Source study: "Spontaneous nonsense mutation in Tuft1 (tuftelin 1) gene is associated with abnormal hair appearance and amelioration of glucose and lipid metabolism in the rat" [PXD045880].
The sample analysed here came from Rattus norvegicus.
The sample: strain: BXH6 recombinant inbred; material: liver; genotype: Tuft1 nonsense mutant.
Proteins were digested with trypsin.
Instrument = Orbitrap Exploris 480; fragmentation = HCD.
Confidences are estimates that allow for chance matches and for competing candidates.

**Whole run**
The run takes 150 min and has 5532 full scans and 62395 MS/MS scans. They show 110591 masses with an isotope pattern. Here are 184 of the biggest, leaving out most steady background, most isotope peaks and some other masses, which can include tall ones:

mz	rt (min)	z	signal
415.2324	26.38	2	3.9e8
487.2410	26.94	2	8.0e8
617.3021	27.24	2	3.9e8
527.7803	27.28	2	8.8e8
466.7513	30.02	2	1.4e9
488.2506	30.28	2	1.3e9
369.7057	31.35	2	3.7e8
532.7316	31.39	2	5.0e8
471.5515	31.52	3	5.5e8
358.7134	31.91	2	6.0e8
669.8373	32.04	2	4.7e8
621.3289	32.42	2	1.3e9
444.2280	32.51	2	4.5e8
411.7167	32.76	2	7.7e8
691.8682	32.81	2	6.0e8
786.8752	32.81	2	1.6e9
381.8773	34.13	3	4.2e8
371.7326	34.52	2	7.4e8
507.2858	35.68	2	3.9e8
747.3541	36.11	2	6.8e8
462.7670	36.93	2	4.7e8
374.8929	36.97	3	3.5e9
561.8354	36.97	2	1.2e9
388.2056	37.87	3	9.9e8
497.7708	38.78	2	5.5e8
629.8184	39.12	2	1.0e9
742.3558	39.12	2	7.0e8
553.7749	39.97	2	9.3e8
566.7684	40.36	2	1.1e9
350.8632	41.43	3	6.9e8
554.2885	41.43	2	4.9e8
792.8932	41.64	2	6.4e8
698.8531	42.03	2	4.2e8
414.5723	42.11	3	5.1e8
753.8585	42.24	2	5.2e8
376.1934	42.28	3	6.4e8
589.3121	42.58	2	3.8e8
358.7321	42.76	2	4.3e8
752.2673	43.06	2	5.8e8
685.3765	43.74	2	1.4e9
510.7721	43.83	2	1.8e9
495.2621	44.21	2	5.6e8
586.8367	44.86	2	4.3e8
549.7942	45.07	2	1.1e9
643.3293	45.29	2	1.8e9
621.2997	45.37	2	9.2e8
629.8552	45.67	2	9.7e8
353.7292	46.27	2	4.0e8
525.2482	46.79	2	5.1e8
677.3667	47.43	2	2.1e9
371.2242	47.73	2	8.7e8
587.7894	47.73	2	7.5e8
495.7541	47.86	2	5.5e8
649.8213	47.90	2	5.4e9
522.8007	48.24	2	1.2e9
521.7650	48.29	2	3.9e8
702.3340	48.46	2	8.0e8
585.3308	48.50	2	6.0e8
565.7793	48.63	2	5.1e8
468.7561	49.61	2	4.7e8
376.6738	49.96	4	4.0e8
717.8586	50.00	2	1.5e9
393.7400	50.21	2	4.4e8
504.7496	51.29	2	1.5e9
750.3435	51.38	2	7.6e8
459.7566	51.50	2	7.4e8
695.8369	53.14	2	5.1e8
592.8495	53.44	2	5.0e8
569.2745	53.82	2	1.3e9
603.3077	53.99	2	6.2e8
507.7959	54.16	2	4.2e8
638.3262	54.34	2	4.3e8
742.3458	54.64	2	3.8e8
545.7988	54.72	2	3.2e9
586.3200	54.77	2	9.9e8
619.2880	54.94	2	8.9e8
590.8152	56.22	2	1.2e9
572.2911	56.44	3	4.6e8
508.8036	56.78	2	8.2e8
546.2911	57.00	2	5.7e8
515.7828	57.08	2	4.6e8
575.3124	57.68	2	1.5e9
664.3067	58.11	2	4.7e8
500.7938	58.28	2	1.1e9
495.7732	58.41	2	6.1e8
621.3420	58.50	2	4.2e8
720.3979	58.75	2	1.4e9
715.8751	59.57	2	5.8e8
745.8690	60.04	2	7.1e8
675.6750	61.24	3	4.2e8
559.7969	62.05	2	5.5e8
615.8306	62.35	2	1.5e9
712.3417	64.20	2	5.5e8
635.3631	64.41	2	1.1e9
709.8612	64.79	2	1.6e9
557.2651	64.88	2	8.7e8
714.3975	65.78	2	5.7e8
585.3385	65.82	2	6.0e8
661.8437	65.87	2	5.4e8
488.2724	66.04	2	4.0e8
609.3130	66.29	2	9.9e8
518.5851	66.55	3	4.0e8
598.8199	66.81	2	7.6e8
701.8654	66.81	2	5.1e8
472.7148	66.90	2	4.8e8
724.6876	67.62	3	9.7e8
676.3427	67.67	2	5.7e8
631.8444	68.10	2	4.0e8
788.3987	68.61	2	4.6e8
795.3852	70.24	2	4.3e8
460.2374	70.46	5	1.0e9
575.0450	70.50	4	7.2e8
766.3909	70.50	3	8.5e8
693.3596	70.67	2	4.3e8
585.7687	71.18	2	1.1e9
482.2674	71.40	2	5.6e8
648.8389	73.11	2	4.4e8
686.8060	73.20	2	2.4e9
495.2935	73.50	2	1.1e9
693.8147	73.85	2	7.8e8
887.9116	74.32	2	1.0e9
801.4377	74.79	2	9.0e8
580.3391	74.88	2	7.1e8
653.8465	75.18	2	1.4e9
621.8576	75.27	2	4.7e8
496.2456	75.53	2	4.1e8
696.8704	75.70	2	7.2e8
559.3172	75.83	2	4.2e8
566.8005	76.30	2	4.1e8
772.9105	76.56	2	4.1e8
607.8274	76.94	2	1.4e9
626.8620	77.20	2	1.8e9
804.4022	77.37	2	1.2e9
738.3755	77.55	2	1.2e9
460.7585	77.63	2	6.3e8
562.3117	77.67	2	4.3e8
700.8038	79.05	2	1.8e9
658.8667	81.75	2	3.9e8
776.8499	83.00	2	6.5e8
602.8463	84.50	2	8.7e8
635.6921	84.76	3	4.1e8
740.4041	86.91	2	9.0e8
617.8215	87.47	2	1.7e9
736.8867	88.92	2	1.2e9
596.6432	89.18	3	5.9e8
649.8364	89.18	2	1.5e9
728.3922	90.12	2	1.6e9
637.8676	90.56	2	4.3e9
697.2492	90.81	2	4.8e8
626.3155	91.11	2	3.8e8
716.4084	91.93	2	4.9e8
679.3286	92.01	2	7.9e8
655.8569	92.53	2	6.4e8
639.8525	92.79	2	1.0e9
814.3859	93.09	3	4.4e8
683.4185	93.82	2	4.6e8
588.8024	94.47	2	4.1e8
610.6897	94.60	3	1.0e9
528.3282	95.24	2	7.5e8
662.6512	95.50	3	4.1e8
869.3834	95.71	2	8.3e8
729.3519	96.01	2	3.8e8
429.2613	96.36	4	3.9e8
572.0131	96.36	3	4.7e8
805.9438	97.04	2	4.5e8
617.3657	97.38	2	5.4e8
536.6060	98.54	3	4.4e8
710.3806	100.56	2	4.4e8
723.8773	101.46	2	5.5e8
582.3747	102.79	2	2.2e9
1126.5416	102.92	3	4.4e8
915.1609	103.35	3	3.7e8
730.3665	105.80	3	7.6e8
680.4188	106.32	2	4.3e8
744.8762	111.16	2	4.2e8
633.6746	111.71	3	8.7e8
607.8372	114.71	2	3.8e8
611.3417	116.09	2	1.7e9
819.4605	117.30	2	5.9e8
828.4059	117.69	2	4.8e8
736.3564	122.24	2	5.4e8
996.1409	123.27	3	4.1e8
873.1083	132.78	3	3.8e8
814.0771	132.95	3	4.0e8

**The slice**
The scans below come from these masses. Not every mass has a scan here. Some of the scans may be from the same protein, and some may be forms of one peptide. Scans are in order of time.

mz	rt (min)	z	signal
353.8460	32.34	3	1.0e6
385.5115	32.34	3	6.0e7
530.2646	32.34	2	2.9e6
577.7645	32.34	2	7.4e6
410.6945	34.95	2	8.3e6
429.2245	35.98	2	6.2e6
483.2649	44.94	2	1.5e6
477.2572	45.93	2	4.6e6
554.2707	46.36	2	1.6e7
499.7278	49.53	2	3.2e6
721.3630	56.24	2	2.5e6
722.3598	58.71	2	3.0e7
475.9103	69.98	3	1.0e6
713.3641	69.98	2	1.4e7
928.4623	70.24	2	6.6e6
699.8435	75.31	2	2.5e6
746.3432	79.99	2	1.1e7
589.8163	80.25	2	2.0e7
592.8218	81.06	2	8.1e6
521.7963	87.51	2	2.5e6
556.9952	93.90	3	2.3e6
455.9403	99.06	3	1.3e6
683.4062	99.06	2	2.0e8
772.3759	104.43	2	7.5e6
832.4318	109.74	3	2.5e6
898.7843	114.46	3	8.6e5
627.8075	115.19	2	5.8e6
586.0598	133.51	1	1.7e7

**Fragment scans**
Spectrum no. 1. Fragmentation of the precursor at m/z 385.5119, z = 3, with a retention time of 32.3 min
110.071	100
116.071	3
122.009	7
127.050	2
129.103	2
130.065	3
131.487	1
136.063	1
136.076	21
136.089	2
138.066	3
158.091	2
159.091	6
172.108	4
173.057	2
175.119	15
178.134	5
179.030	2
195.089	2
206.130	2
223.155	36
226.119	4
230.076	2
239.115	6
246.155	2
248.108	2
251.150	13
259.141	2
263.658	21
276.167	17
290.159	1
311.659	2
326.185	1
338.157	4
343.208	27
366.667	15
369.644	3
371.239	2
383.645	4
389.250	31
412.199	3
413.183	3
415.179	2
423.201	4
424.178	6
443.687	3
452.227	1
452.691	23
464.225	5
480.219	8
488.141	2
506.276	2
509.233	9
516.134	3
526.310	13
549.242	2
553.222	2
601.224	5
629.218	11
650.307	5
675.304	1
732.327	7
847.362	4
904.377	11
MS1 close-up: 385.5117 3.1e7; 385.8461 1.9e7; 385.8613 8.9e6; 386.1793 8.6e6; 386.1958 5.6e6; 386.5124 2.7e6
Peptide: HIGDGC(mmts)HLTR
Reliability: 99%
Close rivals: none
Annotation: H immonium at 110.07; y1-NH3 at 158.09; int. GD at 173.06; y1 at 175.12; a2 at 223.16; int. GDG at 230.08; b2 at 251.15; y2-NH3 at 259.14; y4²⁺ at 263.66; y2 at 276.17; b3-H2O at 290.16; y5²⁺ at 338.16; y6²⁺ at 366.67; y3-H2O at 371.24; b7²⁺ at 383.65; y3 at 389.25; y7-H2O²⁺ at 415.18; b4 at 423.20; y7²⁺ at 424.18; y8-H2O²⁺ at 443.69; a5 at 452.23; y8²⁺ at 452.69; b5 at 480.22; y9²⁺ at 509.23; y4 at 526.31; a6 at 601.22; b6 at 629.22; y5 at 675.30; y6 at 732.33; y7 at 847.36; y8 at 904.38
Probable second peptide in the scan: THPQWYPAR, 3+, precursor 385.86. Ions: b2 at 239.12; y2 at 246.16; y3 at 343.21; b4 at 464.23; y4 at 506.28; b5 at 650.31

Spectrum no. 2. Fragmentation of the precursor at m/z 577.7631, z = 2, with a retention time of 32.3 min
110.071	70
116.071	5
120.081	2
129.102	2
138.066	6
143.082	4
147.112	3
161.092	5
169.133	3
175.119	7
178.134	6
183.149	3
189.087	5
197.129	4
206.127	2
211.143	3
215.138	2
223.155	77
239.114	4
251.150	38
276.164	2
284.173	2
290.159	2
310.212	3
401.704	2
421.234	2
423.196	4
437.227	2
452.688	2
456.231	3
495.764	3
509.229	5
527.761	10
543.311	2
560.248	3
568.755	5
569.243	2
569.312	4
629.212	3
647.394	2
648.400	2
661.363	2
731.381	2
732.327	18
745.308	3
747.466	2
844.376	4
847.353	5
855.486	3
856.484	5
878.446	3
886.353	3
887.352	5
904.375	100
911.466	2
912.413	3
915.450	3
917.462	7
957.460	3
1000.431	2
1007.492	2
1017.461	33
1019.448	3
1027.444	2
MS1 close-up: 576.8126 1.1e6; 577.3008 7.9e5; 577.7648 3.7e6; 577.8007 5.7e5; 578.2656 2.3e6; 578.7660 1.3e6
Same neutral mass as scan 1, at another charge and at about the same time. Shared peaks include that scan's b6, y1, y2, y6, y7, y8, y8²⁺ and y9²⁺.
Peptide: HIGDGC(mmts)HLTR
Reliability: 99%
Close rivals: none
Annotation: H immonium at 110.07; y1 at 175.12; int. LT-H2O at 197.13; int. LT at 215.14; a2 at 223.16; b2 at 251.15; y2 at 276.16; b3-H2O at 290.16; b4 at 423.20; y8²⁺ at 452.69; y9²⁺ at 509.23; p-H2O²⁺ at 568.76; p-NH3²⁺ at 569.24; b6 at 629.21; y6 at 732.33; y7 at 847.35; y8-H2O at 886.35; y8-NH3 at 887.35; y8 at 904.38; y9-NH3 at 1000.43; y9 at 1017.46

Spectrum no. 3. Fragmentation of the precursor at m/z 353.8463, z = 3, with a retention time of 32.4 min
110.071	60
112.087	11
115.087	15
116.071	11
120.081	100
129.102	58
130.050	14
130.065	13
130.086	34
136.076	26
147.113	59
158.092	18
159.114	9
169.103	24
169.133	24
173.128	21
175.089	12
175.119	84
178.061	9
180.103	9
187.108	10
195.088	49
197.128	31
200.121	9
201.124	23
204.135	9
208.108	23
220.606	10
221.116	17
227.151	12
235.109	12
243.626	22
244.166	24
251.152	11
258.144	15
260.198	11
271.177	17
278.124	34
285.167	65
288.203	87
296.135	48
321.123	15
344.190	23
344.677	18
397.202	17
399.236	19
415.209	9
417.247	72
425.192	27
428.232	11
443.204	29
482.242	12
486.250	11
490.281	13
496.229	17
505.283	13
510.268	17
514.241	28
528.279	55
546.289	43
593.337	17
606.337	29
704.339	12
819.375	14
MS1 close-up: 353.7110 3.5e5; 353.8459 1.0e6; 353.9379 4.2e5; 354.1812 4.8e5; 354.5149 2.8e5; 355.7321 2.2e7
Peptide: GHTFAEELR
Reliability: 99%
Close rivals: none
Annotation: H immonium at 110.07; R-NH3 immonium at 112.09; F immonium at 120.08; y1-NH3 at 158.09; y1 at 175.12; b2 at 195.09; y3-H2O²⁺ at 200.12; y2-NH3 at 271.18; b3-H2O at 278.12; y2 at 288.20; b3 at 296.14; y3-H2O at 399.24; a4 at 415.21; y3 at 417.25; b4-H2O at 425.19; b4 at 443.20; a5 at 486.25; b5-H2O at 496.23; b5 at 514.24; y4-H2O at 528.28; y4 at 546.29

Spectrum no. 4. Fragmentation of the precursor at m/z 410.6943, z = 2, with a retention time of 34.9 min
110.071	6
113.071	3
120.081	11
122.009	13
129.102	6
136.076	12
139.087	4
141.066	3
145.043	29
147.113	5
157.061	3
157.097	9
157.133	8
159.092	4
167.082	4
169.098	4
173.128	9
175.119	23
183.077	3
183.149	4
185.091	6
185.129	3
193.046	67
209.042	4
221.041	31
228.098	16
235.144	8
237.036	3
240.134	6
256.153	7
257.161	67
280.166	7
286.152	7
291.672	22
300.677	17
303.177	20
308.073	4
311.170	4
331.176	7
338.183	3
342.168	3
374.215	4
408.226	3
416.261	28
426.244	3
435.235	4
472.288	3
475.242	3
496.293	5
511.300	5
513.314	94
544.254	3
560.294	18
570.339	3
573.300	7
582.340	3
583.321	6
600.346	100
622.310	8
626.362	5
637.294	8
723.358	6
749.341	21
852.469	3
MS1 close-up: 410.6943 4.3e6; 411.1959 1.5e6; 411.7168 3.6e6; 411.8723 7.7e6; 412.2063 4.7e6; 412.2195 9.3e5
Peptide: AC(mmts)SPLQR
Reliability: 99%
Close rivals: none
Annotation: int. SP-CO at 157.10; int. SP-H2O at 167.08; y1 at 175.12; int. SP at 185.09; a2 at 193.05; int. C(mmts)S-CO at 209.04; b2 at 221.04; int. C(mmts)S at 237.04; y4²⁺ at 257.16; y2-NH3 at 286.15; y5-H2O²⁺ at 291.67; y5²⁺ at 300.68; y2 at 303.18; b3 at 308.07; y3 at 416.26; y4-NH3 at 496.29; y4 at 513.31; y5-H2O at 582.34; y5-NH3 at 583.32; y5 at 600.35; y6 at 749.34

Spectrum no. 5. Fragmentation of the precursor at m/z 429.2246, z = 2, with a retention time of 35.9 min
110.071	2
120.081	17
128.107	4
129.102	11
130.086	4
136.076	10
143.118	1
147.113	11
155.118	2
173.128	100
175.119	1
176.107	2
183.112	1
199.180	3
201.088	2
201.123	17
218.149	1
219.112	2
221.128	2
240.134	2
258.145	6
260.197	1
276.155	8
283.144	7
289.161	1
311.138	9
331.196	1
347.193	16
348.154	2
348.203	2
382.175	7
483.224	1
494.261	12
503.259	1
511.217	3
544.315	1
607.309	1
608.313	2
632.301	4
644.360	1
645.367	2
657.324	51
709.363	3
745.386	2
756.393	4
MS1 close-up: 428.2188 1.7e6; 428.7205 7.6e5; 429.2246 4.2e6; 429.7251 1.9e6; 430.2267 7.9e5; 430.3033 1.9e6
Peptide: TVYFAEK
Reliability: 95%
Close rivals: none
Annotation: F immonium at 120.08; y1-H2O at 129.10; y1-NH3 at 130.09; Y immonium at 136.08; y1 at 147.11; a2 at 173.13; b2-H2O at 183.11; int. AE at 201.09; b2 at 201.12; int. FA at 219.11; y2-H2O at 258.15; y2 at 276.16; int. YF-CO at 283.14; int. YF at 311.14; y3 at 347.19; int. FAE at 348.15; int. YFA at 382.18; y4 at 494.26; int. YFAE at 511.22; y5 at 657.32; y6 at 756.39

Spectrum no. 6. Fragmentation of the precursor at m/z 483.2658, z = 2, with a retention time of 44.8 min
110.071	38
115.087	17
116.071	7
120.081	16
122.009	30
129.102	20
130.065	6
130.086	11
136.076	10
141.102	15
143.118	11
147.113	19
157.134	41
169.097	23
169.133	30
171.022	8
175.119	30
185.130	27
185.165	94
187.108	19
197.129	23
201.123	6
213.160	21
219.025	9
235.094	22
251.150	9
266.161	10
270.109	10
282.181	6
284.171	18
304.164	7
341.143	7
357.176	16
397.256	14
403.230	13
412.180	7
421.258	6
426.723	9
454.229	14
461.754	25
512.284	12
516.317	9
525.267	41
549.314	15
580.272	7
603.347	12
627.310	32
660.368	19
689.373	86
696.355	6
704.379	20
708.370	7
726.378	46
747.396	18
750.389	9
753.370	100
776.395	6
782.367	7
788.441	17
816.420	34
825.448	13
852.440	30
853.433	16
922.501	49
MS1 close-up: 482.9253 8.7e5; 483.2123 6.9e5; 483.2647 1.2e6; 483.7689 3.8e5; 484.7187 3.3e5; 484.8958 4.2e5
Peptide: IVGM(ox)QFVR
Reliability: 99%
Close rivals: none
Annotation: F immonium at 120.08; y1 at 175.12; a2 at 185.17; b2 at 213.16; y3 at 421.26; y7²⁺ at 426.72; y4 at 549.31; y6-CH4SO at 689.37; y5 at 696.36; y6 at 753.37; y7-CH4SO at 788.44; y7 at 852.44
Probable second peptide in the scan: LAGDPAPVVNDIHK, 3+, precursor 482.60. Ions: y1 at 147.11; b2 at 185.13; y2 at 284.17; b4 at 357.18; y3 at 397.26; b5 at 454.23; y4 at 512.28; b6 at 525.27

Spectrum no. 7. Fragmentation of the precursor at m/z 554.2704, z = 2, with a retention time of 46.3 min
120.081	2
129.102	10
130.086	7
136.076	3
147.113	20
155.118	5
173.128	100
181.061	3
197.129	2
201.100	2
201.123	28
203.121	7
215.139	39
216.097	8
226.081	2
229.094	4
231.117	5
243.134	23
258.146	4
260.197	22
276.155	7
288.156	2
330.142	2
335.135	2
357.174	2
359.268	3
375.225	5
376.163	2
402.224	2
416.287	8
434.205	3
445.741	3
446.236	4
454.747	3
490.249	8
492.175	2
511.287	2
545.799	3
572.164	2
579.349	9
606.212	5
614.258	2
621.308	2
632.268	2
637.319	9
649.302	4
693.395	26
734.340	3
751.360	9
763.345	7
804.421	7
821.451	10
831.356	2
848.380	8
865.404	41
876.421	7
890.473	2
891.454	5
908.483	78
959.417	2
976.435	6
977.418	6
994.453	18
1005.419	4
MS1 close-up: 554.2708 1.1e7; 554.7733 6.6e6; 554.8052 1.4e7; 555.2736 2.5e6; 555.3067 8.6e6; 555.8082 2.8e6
Peptide: LENNFDDIK
Reliability: 99%
Close rivals: none
Annotation: F immonium at 120.08; y1-H2O at 129.10; y1-NH3 at 130.09; y1 at 147.11; a2 at 215.14; b2 at 243.13; y2 at 260.20; b3 at 357.17; y3 at 375.23; int. NNF at 376.16; y4 at 490.25; int. NFDD at 492.18; y5 at 637.32; y6-NH3 at 734.34; y6 at 751.36; y7-NH3 at 848.38; y7 at 865.40; y8-H2O at 976.44; y8-NH3 at 977.42; y8 at 994.45
Probable second peptide in the scan: SLSQNYGVLK, 2+, precursor 554.80. Ions: b2 at 201.12; b3 at 288.16; y3 at 359.27; y4 at 416.29; y5 at 579.35; y6 at 693.40; y7 at 821.45; y8 at 908.48

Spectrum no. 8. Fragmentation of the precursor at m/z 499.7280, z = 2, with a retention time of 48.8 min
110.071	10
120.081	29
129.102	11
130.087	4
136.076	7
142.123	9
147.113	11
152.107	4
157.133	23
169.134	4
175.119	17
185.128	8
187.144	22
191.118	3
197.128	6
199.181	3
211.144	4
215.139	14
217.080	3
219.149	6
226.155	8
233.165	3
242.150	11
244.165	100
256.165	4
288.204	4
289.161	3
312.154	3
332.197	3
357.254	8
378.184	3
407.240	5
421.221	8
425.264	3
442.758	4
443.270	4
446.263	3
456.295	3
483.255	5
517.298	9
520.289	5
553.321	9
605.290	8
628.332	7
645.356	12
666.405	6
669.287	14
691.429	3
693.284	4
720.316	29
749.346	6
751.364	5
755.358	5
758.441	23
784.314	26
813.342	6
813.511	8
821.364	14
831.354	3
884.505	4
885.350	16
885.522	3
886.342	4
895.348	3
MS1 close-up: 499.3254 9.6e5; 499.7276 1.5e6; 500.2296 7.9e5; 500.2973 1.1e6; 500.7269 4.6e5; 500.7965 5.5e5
Peptide: LTDC(mmts)VVM(ox)R
Reliability: 99%
Close rivals: none
Annotation: y1 at 175.12; a2 at 187.14; b2-H2O at 197.13; b2 at 215.14; b3-H2O at 312.15; y3 at 421.22; y4-CH4SO at 456.30; y4 at 520.29; y5-CH4SO at 605.29; y5 at 669.29; y6-CH4SO at 720.32; y6 at 784.31; y7-CH4SO at 821.36

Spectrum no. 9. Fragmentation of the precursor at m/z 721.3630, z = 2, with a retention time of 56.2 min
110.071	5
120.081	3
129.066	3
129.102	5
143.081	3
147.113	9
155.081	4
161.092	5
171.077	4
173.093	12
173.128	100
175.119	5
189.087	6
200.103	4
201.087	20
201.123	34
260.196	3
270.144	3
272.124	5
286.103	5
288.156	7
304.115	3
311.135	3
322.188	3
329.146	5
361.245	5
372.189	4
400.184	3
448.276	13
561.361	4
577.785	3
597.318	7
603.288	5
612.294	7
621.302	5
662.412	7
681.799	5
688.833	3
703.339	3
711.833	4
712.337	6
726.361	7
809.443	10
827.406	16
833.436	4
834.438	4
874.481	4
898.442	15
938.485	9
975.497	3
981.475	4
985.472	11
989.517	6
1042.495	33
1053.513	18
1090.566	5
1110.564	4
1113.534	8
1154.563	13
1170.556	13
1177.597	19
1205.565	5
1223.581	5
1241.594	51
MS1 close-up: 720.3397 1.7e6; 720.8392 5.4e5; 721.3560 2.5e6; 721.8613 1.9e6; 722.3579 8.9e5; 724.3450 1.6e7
Peptide: SISTDEM(ox)TLSTLK
Reliability: 99%
Close rivals: none
Annotation: y1-H2O at 129.10; y1 at 147.11; int. ST-CO at 161.09; int. ST-H2O at 171.08; a2 at 173.13; int. ST at 189.09; b2 at 201.12; y2 at 260.20; b3-H2O at 270.14; int. STD-H2O at 286.10; b3 at 288.16; int. STD at 304.12; y3 at 361.25; y4 at 448.28; y5 at 561.36; y10²⁺ at 577.79; y11-H2O²⁺ at 612.29; y11²⁺ at 621.30; y6 at 662.41; y7 at 809.44; y8 at 938.49; y9-CH4SO at 989.52; y9 at 1053.51; y10-CH4SO at 1090.57; y10 at 1154.56; y11-CH4SO at 1177.60; y11-H2O at 1223.58; y11 at 1241.59

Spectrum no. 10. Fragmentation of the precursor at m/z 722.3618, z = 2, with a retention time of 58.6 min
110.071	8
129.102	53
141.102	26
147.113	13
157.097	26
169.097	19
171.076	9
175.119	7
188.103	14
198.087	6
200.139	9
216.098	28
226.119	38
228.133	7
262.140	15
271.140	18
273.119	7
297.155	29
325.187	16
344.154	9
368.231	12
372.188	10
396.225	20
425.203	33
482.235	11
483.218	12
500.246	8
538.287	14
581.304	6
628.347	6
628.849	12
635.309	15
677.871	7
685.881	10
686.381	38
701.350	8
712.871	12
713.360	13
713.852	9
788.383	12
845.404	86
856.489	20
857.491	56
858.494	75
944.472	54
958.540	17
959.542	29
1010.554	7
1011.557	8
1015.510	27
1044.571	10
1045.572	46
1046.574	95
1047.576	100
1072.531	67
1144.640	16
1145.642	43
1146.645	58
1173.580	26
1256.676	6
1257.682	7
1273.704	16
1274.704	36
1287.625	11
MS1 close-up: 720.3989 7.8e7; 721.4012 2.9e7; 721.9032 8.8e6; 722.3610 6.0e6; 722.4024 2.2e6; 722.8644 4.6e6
Peptide: GVNTGAVGSYIYDK
Reliability: 99%
Close rivals: none
Annotation: a2 at 129.10; y1 at 147.11; b2 at 157.10; int. GAV at 228.13; y2 at 262.14; b3 at 271.14; int. NTG at 273.12; int. NTGA at 344.15; b4 at 372.19; y3 at 425.20; b6-H2O at 482.24; b6-NH3 at 483.22; b6 at 500.25; y4 at 538.29; b7-H2O at 581.30; y12-H2O²⁺ at 635.31; y5 at 701.35; p-H2O²⁺ at 713.36; p-NH3²⁺ at 713.85; y6 at 788.38; y7 at 845.40; y8 at 944.47; y9 at 1015.51; y10 at 1072.53; y11 at 1173.58; y12 at 1287.63

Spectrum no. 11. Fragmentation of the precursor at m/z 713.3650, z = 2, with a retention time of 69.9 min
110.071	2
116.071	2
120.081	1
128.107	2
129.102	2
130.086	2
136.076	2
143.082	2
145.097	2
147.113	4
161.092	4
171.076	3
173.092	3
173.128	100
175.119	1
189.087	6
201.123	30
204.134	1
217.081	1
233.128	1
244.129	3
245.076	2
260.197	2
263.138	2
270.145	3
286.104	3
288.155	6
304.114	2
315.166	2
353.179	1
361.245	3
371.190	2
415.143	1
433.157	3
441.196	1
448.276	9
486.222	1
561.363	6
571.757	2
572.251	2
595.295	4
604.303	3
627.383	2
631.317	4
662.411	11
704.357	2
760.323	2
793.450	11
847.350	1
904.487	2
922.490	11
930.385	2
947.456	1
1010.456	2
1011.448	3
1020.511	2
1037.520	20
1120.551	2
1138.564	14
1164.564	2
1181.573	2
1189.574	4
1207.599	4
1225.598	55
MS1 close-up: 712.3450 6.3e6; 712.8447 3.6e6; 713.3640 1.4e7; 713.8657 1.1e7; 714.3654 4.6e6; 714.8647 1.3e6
Compared with scan 9, the neutral mass is about 16.00 Da lighter. Shared peaks include scan 9's b2, b3, y1, y2, y3, y4, y5 and y6. Moved by the same mass: that scan's y7 to 793.45, y8 to 922.49, y9 to 1037.52, y10 to 1138.56, y11 to 1225.60.
Peptide: SISTDEMTLSTLK
Reliability: 99%
Close rivals: none
Annotation: y1-H2O at 129.10; y1-NH3 at 130.09; y1 at 147.11; int. ST-CO at 161.09; int. ST-H2O at 171.08; a2 at 173.13; int. ST at 189.09; b2 at 201.12; int. TD at 217.08; int. DE at 245.08; y2 at 260.20; b3-H2O at 270.15; int. STD-H2O at 286.10; b3 at 288.16; int. STD at 304.11; y3 at 361.25; b4-H2O at 371.19; int. STDE at 433.16; y4 at 448.28; b5-H2O at 486.22; y5 at 561.36; y11-H2O²⁺ at 604.30; y6 at 662.41; p-H2O²⁺ at 704.36; y7 at 793.45; b8-H2O at 847.35; y8-H2O at 904.49; y8 at 922.49; y9 at 1037.52; y10-H2O at 1120.55; y10 at 1138.56; y11-H2O at 1207.60; y11 at 1225.60

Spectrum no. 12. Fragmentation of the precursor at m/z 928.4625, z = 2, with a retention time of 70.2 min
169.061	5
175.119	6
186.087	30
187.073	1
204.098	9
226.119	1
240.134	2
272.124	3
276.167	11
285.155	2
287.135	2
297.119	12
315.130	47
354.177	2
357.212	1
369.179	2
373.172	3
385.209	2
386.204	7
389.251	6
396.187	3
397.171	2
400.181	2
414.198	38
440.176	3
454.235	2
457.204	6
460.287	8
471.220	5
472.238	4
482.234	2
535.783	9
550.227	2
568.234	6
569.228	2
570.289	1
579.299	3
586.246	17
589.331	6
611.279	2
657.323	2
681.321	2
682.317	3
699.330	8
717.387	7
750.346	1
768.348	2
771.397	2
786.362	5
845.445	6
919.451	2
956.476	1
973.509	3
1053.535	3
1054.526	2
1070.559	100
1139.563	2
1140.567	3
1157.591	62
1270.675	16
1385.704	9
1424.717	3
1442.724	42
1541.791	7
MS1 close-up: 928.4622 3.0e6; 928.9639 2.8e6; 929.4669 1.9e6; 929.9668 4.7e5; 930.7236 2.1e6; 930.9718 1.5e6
Peptide: (ac)-SGQVGDLSPQQQEALTR
Reliability: 99%
Close rivals: none
Annotation: b2-H2O at 169.06; y1 at 175.12; int. GQ at 186.09; b2 at 187.07; int. PQ at 226.12; int. VGD at 272.12; y2 at 276.17; int. GQV at 285.16; a3 at 287.14; b3-H2O at 297.12; b3 at 315.13; int. PQQ at 354.18; int. GDLS at 373.17; int. VGDL at 385.21; a4 at 386.20; y3 at 389.25; b4-H2O at 396.19; b4-NH3 at 397.17; int. QVGD at 400.18; b4 at 414.20; int. QQEA at 457.20; y4 at 460.29; b5 at 471.22; int. PQQQ at 482.23; y9²⁺ at 535.78; b6-H2O at 568.23; y10-H2O²⁺ at 570.29; y10²⁺ at 579.30; b6 at 586.25; y5 at 589.33; int. PQQQE at 611.28; b7-H2O at 681.32; int. PQQQEA at 682.32; b7 at 699.33; y6 at 717.39; b8-H2O at 768.35; y14²⁺ at 771.40; b8 at 786.36; y7 at 845.45; p-H2O²⁺ at 919.45; y8-NH3 at 956.48; y8 at 973.51; y9-NH3 at 1053.54; y9 at 1070.56; y10-NH3 at 1140.57; y10 at 1157.59; y11 at 1270.68; y12 at 1385.70; y13-H2O at 1424.72; y13 at 1442.72; y14 at 1541.79

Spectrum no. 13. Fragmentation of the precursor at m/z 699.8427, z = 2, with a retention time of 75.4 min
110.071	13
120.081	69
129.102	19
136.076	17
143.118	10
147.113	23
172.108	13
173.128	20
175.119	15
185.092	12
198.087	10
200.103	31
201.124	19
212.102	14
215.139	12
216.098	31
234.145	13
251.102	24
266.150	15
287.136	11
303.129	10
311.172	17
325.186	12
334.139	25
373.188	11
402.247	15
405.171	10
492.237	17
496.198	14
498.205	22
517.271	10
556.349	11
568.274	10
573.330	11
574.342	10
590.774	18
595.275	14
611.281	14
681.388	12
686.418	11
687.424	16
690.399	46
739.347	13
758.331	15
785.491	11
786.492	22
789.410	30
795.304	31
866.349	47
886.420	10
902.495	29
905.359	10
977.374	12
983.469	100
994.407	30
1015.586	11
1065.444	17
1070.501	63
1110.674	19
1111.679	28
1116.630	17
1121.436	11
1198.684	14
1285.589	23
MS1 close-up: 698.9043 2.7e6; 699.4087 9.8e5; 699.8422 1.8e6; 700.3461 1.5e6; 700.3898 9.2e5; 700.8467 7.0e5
Peptide: ISQSPFQITTC(mmts)K
Reliability: 99%
Close rivals: none
Annotation: F immonium at 120.08; y1-H2O at 129.10; y1 at 147.11; a2 at 173.13; b2 at 201.12; int. SQS at 303.13; b3-H2O at 311.17; int. PFQ at 373.19; y8²⁺ at 492.24; y4 at 498.21; y10-H2O²⁺ at 590.77; y6 at 739.35; y7 at 886.42; y8 at 983.47; y9 at 1070.50; y11 at 1285.59

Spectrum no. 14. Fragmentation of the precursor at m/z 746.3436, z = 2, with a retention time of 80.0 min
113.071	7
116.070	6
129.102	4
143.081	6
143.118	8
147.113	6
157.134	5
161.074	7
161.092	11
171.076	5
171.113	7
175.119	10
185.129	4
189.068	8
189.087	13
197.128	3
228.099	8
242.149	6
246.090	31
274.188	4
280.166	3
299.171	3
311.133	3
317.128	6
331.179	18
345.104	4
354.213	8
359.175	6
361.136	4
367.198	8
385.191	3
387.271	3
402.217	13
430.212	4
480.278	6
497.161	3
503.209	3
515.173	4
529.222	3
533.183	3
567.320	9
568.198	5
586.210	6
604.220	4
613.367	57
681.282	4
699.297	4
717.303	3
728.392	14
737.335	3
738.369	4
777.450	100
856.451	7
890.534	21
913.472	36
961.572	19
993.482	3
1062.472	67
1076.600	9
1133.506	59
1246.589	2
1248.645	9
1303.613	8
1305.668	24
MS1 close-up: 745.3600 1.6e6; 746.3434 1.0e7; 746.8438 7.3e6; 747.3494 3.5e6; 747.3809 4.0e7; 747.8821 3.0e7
Peptide: GMGLAC(mmts)GQDPELVR
Reliability: 99%
Close rivals: none
Annotation: int. GL-CO at 143.12; int. LA-CO at 157.13; a2 at 161.07; int. GL at 171.11; y1 at 175.12; int. LA at 185.13; b2 at 189.07; int. GLA at 242.15; b3 at 246.09; y2 at 274.19; a4 at 331.18; b4 at 359.18; y3 at 387.27; a5 at 402.22; b5 at 430.21; y5 at 613.37; y6 at 728.39; p-H2O²⁺ at 737.34; y7 at 856.45; y8 at 913.47; y9 at 1062.47; y10 at 1133.51; y11 at 1246.59; y12 at 1303.61

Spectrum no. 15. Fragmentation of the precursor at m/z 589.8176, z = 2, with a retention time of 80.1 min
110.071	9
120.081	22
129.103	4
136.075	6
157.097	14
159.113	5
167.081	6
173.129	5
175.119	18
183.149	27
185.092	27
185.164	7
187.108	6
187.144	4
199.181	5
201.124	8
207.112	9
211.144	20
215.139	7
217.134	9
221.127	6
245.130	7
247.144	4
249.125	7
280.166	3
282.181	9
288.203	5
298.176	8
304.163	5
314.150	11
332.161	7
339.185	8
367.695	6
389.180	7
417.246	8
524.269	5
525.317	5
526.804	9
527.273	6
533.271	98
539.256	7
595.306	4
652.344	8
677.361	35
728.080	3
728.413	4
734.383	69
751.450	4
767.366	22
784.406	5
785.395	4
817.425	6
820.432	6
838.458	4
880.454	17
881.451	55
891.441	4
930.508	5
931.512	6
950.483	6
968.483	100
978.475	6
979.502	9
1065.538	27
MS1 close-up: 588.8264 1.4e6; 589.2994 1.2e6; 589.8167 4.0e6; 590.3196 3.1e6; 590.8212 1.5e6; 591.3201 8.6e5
Peptide: LPSFGPYLER
Reliability: 99%
Close rivals: none
Annotation: F immonium at 120.08; Y immonium at 136.08; int. PS-CO at 157.10; int. PS-H2O at 167.08; y1 at 175.12; a2 at 183.15; int. PS at 185.09; b2 at 211.14; b3-H2O at 280.17; b3 at 298.18; y2 at 304.16; int. PSF-H2O at 314.15; int. PSF at 332.16; y5²⁺ at 339.19; y6²⁺ at 367.70; int. PSFG at 389.18; y3 at 417.25; y9-H2O²⁺ at 524.27; y9²⁺ at 533.27; y5 at 677.36; y6 at 734.38; y7 at 881.45; y8 at 968.48; y9 at 1065.54

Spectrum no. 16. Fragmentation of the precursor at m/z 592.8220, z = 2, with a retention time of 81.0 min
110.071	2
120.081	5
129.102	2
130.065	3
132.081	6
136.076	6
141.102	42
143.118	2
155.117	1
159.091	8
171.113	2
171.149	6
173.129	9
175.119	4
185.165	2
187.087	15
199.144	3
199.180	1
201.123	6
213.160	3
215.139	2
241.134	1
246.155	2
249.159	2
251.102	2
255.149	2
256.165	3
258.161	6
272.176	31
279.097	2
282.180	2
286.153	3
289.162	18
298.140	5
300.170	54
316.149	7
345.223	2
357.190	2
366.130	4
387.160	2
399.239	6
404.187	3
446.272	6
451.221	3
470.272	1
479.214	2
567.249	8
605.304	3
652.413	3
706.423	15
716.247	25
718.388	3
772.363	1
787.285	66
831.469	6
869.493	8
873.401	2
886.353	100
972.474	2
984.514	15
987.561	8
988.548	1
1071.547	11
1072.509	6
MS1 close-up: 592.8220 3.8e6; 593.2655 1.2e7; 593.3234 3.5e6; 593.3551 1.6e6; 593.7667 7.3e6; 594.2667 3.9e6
Peptide: LSDYLFTVAR
Reliability: 99%
Close rivals: none
Annotation: F immonium at 120.08; Y immonium at 136.08; a2 at 173.13; y1 at 175.12; b2 at 201.12; y2 at 246.16; b3-H2O at 298.14; b3 at 316.15; y3 at 345.22; y4 at 446.27; a4 at 451.22; b4 at 479.21; y6 at 706.42; y7 at 869.49; y8 at 984.51; y9 at 1071.55
Probable second peptide in the scan: VVGVLLGSWQK, 2+, precursor 593.36. Ions: b2 at 199.14; b3 at 256.17; y5 at 605.30; y6 at 718.39; y7 at 831.47; y9 at 987.56

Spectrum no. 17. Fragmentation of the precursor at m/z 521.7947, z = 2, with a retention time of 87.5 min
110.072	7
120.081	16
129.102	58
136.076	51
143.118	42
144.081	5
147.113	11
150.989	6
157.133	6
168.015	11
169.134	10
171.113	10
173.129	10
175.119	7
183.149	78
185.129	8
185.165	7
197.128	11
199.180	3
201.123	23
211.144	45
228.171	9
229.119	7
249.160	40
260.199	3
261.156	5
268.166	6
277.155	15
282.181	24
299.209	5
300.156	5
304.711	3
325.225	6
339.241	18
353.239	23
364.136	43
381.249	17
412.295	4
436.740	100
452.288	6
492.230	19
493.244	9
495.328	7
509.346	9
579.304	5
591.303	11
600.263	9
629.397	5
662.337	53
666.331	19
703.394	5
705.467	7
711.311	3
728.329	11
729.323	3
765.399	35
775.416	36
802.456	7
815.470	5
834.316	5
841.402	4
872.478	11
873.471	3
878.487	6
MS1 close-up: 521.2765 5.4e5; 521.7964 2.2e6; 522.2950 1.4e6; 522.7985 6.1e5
Peptide: GLPLAVKPVC(mmts)
Reliability: 99%
Close rivals: none
Annotation: a2 at 143.12; y1 at 168.02; b2 at 171.11; b3 at 268.17; int. PLA at 282.18; int. AVK at 299.21; int. VKP at 325.23; y3 at 364.14; b4 at 381.25; int. LAVK at 412.30; y8²⁺ at 436.74; b5 at 452.29; y4 at 492.23; int. PLAVK at 509.35; y5 at 591.30; y6 at 662.34; y7 at 775.42; y8 at 872.48

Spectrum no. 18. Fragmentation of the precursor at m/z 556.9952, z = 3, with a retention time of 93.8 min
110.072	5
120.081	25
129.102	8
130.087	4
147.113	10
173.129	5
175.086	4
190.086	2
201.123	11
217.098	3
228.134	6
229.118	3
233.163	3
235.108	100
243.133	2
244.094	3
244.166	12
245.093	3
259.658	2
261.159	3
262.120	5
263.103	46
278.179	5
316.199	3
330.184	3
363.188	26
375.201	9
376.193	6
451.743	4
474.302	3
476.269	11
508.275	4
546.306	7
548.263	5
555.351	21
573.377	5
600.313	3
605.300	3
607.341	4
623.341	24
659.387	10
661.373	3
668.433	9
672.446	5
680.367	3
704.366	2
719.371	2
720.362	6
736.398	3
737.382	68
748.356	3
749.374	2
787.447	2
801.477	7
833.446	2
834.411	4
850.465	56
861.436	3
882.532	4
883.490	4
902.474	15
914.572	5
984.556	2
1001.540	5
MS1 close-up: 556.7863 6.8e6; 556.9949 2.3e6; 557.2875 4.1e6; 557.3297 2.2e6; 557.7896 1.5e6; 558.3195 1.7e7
Peptide: FREILQDVLPTLPK
Reliability: 99%
Close rivals: none
Annotation: F immonium at 120.08; y1-H2O at 129.10; y1-NH3 at 130.09; y1 at 147.11; y2 at 244.17; y5²⁺ at 278.18; b7²⁺ at 451.74; b4 at 546.31; y5 at 555.35; b5 at 659.39; y6 at 668.43; b6 at 787.45; y8 at 882.53; b7 at 902.47; b8 at 1001.54
Probable second peptide in the scan: DFINFISEK, 2+, precursor 556.79. Ions: b2 at 263.10; y3 at 363.19; y4 at 476.27; y5 at 623.34; y6 at 737.38; y7 at 850.47

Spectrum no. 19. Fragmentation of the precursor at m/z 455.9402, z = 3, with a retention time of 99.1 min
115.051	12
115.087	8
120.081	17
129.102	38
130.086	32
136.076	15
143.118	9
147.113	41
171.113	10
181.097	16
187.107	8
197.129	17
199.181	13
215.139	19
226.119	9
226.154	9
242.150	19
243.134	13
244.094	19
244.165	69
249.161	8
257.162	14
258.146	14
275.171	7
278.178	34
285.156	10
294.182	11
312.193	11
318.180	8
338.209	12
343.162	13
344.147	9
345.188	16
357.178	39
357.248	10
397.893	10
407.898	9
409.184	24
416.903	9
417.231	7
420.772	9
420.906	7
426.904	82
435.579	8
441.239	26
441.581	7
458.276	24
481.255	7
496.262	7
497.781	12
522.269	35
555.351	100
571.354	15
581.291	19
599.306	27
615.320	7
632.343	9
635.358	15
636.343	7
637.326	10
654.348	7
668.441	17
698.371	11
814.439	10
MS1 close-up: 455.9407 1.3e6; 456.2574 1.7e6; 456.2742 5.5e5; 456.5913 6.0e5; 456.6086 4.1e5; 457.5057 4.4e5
Compared with scan 18, the neutral mass is about 303.16 Da lighter. Shared peaks include that scan's y1, y2, y5, y5²⁺ and y6. Moved by the same mass: scan 18's b4 to 243.13 (b2 here), b7 to 599.31 (b5 here), b8 to 698.37 (b6 here).
Peptide: EILQDVLPTLPK
Reliability: 99%
Close rivals: none
Annotation: y1-H2O at 129.10; y1-NH3 at 130.09; y1 at 147.11; a2 at 215.14; y2-H2O at 226.15; b2 at 243.13; y2 at 244.17; y5²⁺ at 278.18; int. LPT-H2O at 294.18; int. LPT at 312.19; b3-H2O at 338.21; int. QDV at 343.16; int. LQD at 357.18; y3 at 357.25; y5 at 555.35; b5-H2O at 581.29; b5 at 599.31; y6 at 668.44; b6 at 698.37

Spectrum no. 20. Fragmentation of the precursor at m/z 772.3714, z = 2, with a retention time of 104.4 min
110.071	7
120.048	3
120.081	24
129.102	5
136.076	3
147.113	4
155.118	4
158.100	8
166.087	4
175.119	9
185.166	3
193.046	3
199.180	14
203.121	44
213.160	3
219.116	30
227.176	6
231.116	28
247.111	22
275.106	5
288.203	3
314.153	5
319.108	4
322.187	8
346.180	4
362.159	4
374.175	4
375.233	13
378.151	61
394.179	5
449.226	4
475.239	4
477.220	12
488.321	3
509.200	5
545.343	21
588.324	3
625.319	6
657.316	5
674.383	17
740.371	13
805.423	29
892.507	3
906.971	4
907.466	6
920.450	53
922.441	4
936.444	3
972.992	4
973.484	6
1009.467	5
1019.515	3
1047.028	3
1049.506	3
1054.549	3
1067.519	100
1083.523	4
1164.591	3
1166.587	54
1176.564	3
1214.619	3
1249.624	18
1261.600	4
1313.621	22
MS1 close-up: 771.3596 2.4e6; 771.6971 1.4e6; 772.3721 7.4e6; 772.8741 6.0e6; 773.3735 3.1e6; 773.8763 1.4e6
Peptide: MVM(ox)VFDMEGLSLR
Reliability: 99%
Close rivals: none
Annotation: F immonium at 120.08; y1 at 175.12; a2 at 203.12; int. VM(ox)-CO at 219.12; b2 at 231.12; int. VM(ox) at 247.11; y2 at 288.20; b3-CH4SO at 314.15; int. VM(ox)V at 346.18; y3 at 375.23; b3 at 378.15; int. M(ox)VF at 394.18; a4 at 449.23; b4 at 477.22; y4 at 488.32; y5 at 545.34; y11-CH4SO²⁺ at 625.32; y11²⁺ at 657.32; y6 at 674.38; p-CH4SO²⁺ at 740.37; y7 at 805.42; y8 at 920.45; y9-H2O at 1049.51; y9 at 1067.52; y10 at 1166.59; y11-CH4SO at 1249.62; y11 at 1313.62

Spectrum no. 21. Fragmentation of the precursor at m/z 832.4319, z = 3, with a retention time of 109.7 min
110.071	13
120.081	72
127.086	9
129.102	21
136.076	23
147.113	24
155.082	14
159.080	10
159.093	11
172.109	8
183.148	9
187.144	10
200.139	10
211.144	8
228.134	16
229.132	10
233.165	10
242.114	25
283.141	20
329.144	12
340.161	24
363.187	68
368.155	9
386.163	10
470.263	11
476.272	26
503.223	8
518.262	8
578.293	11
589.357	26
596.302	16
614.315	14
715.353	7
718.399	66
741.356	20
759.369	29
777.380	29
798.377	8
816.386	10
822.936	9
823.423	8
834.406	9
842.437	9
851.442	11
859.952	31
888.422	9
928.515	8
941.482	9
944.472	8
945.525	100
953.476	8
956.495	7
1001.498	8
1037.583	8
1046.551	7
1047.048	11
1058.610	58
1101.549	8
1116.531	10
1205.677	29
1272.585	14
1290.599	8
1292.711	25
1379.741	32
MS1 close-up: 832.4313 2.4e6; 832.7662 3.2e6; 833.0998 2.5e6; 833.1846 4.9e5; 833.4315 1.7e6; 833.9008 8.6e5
Peptide: GTTSGPLYGPGQSSFLNIELISEK
Reliability: 99%
Close rivals: none
Annotation: F immonium at 120.08; int. GP-CO at 127.09; y1-H2O at 129.10; Y immonium at 136.08; y1 at 147.11; int. GP at 155.08; int. PL-CO at 183.15; int. LN-CO at 200.14; int. PL at 211.14; int. LN at 228.13; b3-H2O at 242.11; int. PGQ at 283.14; b4-H2O at 329.14; int. GPGQ at 340.16; y3 at 363.19; b5-H2O at 386.16; int. LNIE at 470.26; y4 at 476.27; y5 at 589.36; b7-H2O at 596.30; b7 at 614.32; y6 at 718.40; b8-H2O at 759.37; b8 at 777.38; b9-H2O at 816.39; y15-NH3²⁺ at 822.94; b9 at 834.41; y16-NH3²⁺ at 851.44; y16²⁺ at 859.95; y17²⁺ at 941.48; y8 at 945.53; y19²⁺ at 1046.55; y19²⁺ M+1 at 1047.05; y9 at 1058.61; b12 at 1116.53; y10 at 1205.68; b14-H2O at 1272.59; b14 at 1290.60; y11 at 1292.71; y12 at 1379.74

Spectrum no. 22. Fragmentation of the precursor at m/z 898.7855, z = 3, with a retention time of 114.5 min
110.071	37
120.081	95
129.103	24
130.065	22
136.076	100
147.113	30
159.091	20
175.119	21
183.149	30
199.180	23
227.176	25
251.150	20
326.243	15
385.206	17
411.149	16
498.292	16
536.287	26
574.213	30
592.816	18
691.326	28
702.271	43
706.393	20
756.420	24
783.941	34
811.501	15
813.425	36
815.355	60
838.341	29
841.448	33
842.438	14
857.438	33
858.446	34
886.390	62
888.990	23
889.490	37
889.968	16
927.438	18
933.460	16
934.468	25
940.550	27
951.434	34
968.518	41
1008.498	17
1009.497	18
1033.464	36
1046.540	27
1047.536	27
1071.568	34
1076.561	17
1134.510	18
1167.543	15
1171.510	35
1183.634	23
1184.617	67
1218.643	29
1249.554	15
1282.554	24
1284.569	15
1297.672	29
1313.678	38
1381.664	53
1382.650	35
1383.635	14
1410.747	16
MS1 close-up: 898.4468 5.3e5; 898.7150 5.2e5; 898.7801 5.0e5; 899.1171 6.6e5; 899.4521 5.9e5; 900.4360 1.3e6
Peptide: KHGLEVIYMIEPIDEYC(mmts)VQQLK
Reliability: 90%
Close rivals: none
Annotation: H immonium at 110.07; y1-H2O at 129.10; Y immonium at 136.08; y1 at 147.11; b9²⁺ at 536.29; y11²⁺ at 691.33; y7 at 927.44; b9 at 1071.57; y9 at 1171.51; b11 at 1313.68; y11 at 1381.66; b12 at 1410.75

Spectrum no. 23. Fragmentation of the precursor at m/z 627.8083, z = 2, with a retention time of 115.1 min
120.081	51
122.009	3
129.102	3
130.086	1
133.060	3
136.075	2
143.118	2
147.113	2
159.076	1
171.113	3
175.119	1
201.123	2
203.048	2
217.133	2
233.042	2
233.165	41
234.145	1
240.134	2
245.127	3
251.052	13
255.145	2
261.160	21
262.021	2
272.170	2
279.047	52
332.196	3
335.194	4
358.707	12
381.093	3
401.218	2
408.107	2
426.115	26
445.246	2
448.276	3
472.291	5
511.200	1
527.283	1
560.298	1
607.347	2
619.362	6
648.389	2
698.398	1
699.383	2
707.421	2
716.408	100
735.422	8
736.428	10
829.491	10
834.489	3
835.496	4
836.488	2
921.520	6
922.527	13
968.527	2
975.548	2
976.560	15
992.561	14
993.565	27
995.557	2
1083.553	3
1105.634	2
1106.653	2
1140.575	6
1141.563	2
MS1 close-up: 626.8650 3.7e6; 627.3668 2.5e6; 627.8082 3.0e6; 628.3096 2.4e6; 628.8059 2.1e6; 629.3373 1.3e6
Peptide: C(mmts)EFLPFLSPR
Reliability: 99%
Close rivals: none
Annotation: F immonium at 120.08; a1 at 122.01; y1 at 175.12; int. LS at 201.12; int. PF-CO at 217.13; int. PF at 245.13; a2 at 251.05; y2-NH3 at 255.15; y2 at 272.17; b2 at 279.05; y6²⁺ at 358.71; b3-H2O at 408.11; b3 at 426.12; int. PFLS at 445.25; y4 at 472.29; y5 at 619.36; y6-H2O at 698.40; y6-NH3 at 699.38; y6 at 716.41; y7 at 829.49; y8 at 976.56
Probable second peptide in the scan: FLASVSTVLTSK, 2+, precursor 626.86. Ions: y1 at 147.11; y2 at 234.15; b2 at 261.16; b3 at 332.20; y3 at 335.19; y4 at 448.28; y6 at 648.39; y7 at 735.42; y8 at 834.49; y9 at 921.52; y10 at 992.56

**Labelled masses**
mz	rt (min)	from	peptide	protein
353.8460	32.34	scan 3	GHTFAEELR	Mmab
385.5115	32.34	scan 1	HIGDGC(mmts)HLTR	Tmt1b
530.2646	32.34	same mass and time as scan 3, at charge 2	GHTFAEELR	Mmab
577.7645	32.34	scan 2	HIGDGC(mmts)HLTR	Tmt1b
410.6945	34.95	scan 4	AC(mmts)SPLQR	Dpyd
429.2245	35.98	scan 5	TVYFAEK	Crip2
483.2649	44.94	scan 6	IVGM(ox)QFVR	Dpyd
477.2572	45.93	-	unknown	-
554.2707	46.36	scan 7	LENNFDDIK	Dpyd
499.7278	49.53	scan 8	LTDC(mmts)VVM(ox)R	Hnrnpa2b1 (or a close relative)
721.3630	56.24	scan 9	SISTDEM(ox)TLSTLK	Dpyd
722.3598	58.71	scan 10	GVNTGAVGSYIYDK	Crip2
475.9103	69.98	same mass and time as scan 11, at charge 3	SISTDEMTLSTLK	Dpyd
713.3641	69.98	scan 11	SISTDEMTLSTLK	Dpyd
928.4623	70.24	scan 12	(ac)-SGQVGDLSPQQQEALTR	Sec14l4
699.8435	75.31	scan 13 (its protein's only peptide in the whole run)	ISQSPFQITTC(mmts)K	Ang2 (rests on one peptide)
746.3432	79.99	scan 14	GMGLAC(mmts)GQDPELVR	Dpyd
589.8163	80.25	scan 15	LPSFGPYLER	Dpyd
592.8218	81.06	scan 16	LSDYLFTVAR	Mmab
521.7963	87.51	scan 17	GLPLAVKPVC(mmts)	Dpyd
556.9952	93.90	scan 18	FREILQDVLPTLPK	Sec14l4
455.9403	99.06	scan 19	EILQDVLPTLPK	Sec14l4
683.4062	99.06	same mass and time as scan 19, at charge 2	EILQDVLPTLPK	Sec14l4
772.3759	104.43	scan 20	MVM(ox)VFDMEGLSLR	Sec14l4
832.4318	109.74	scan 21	GTTSGPLYGPGQSSFLNIELISEK	Dpyd
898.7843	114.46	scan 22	KHGLEVIYMIEPIDEYC(mmts)VQQLK	Hsp90aa1
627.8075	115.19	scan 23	C(mmts)EFLPFLSPR	Dpyd
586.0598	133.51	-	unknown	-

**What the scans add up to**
- Scans 3 and 16: 2 peptides of Metabolism of cobalamin associated B (Mmab, A0ABK0L5G5). These scans cover residues 101-109 and 232-241 of its 259 residues.
- Scans 4, 6, 7, 9, 11, 14, 15, 17, 21 and 23: 9 peptides of Dihydropyrimidine dehydrogenase [NADP(+)] (Dpyd, O89000). These scans cover residues 55-63, 260-272, 385-394, 403-410, 593-616, 679-692, 876-885, 903-909 and 1016-1025 of its 1025 residues.
- Scans 5 and 10: 2 peptides of Cysteine-rich protein 2 (Crip2, P36201). These scans cover residues 11-17 and 187-200 of its 208 residues.
- Scans 12, 18, 19 and 20: 4 peptides of SEC14-like lipid binding 4 (Sec14l4, D3ZUU8). These scans cover residues 2-32 and 149-161 of its 412 residues.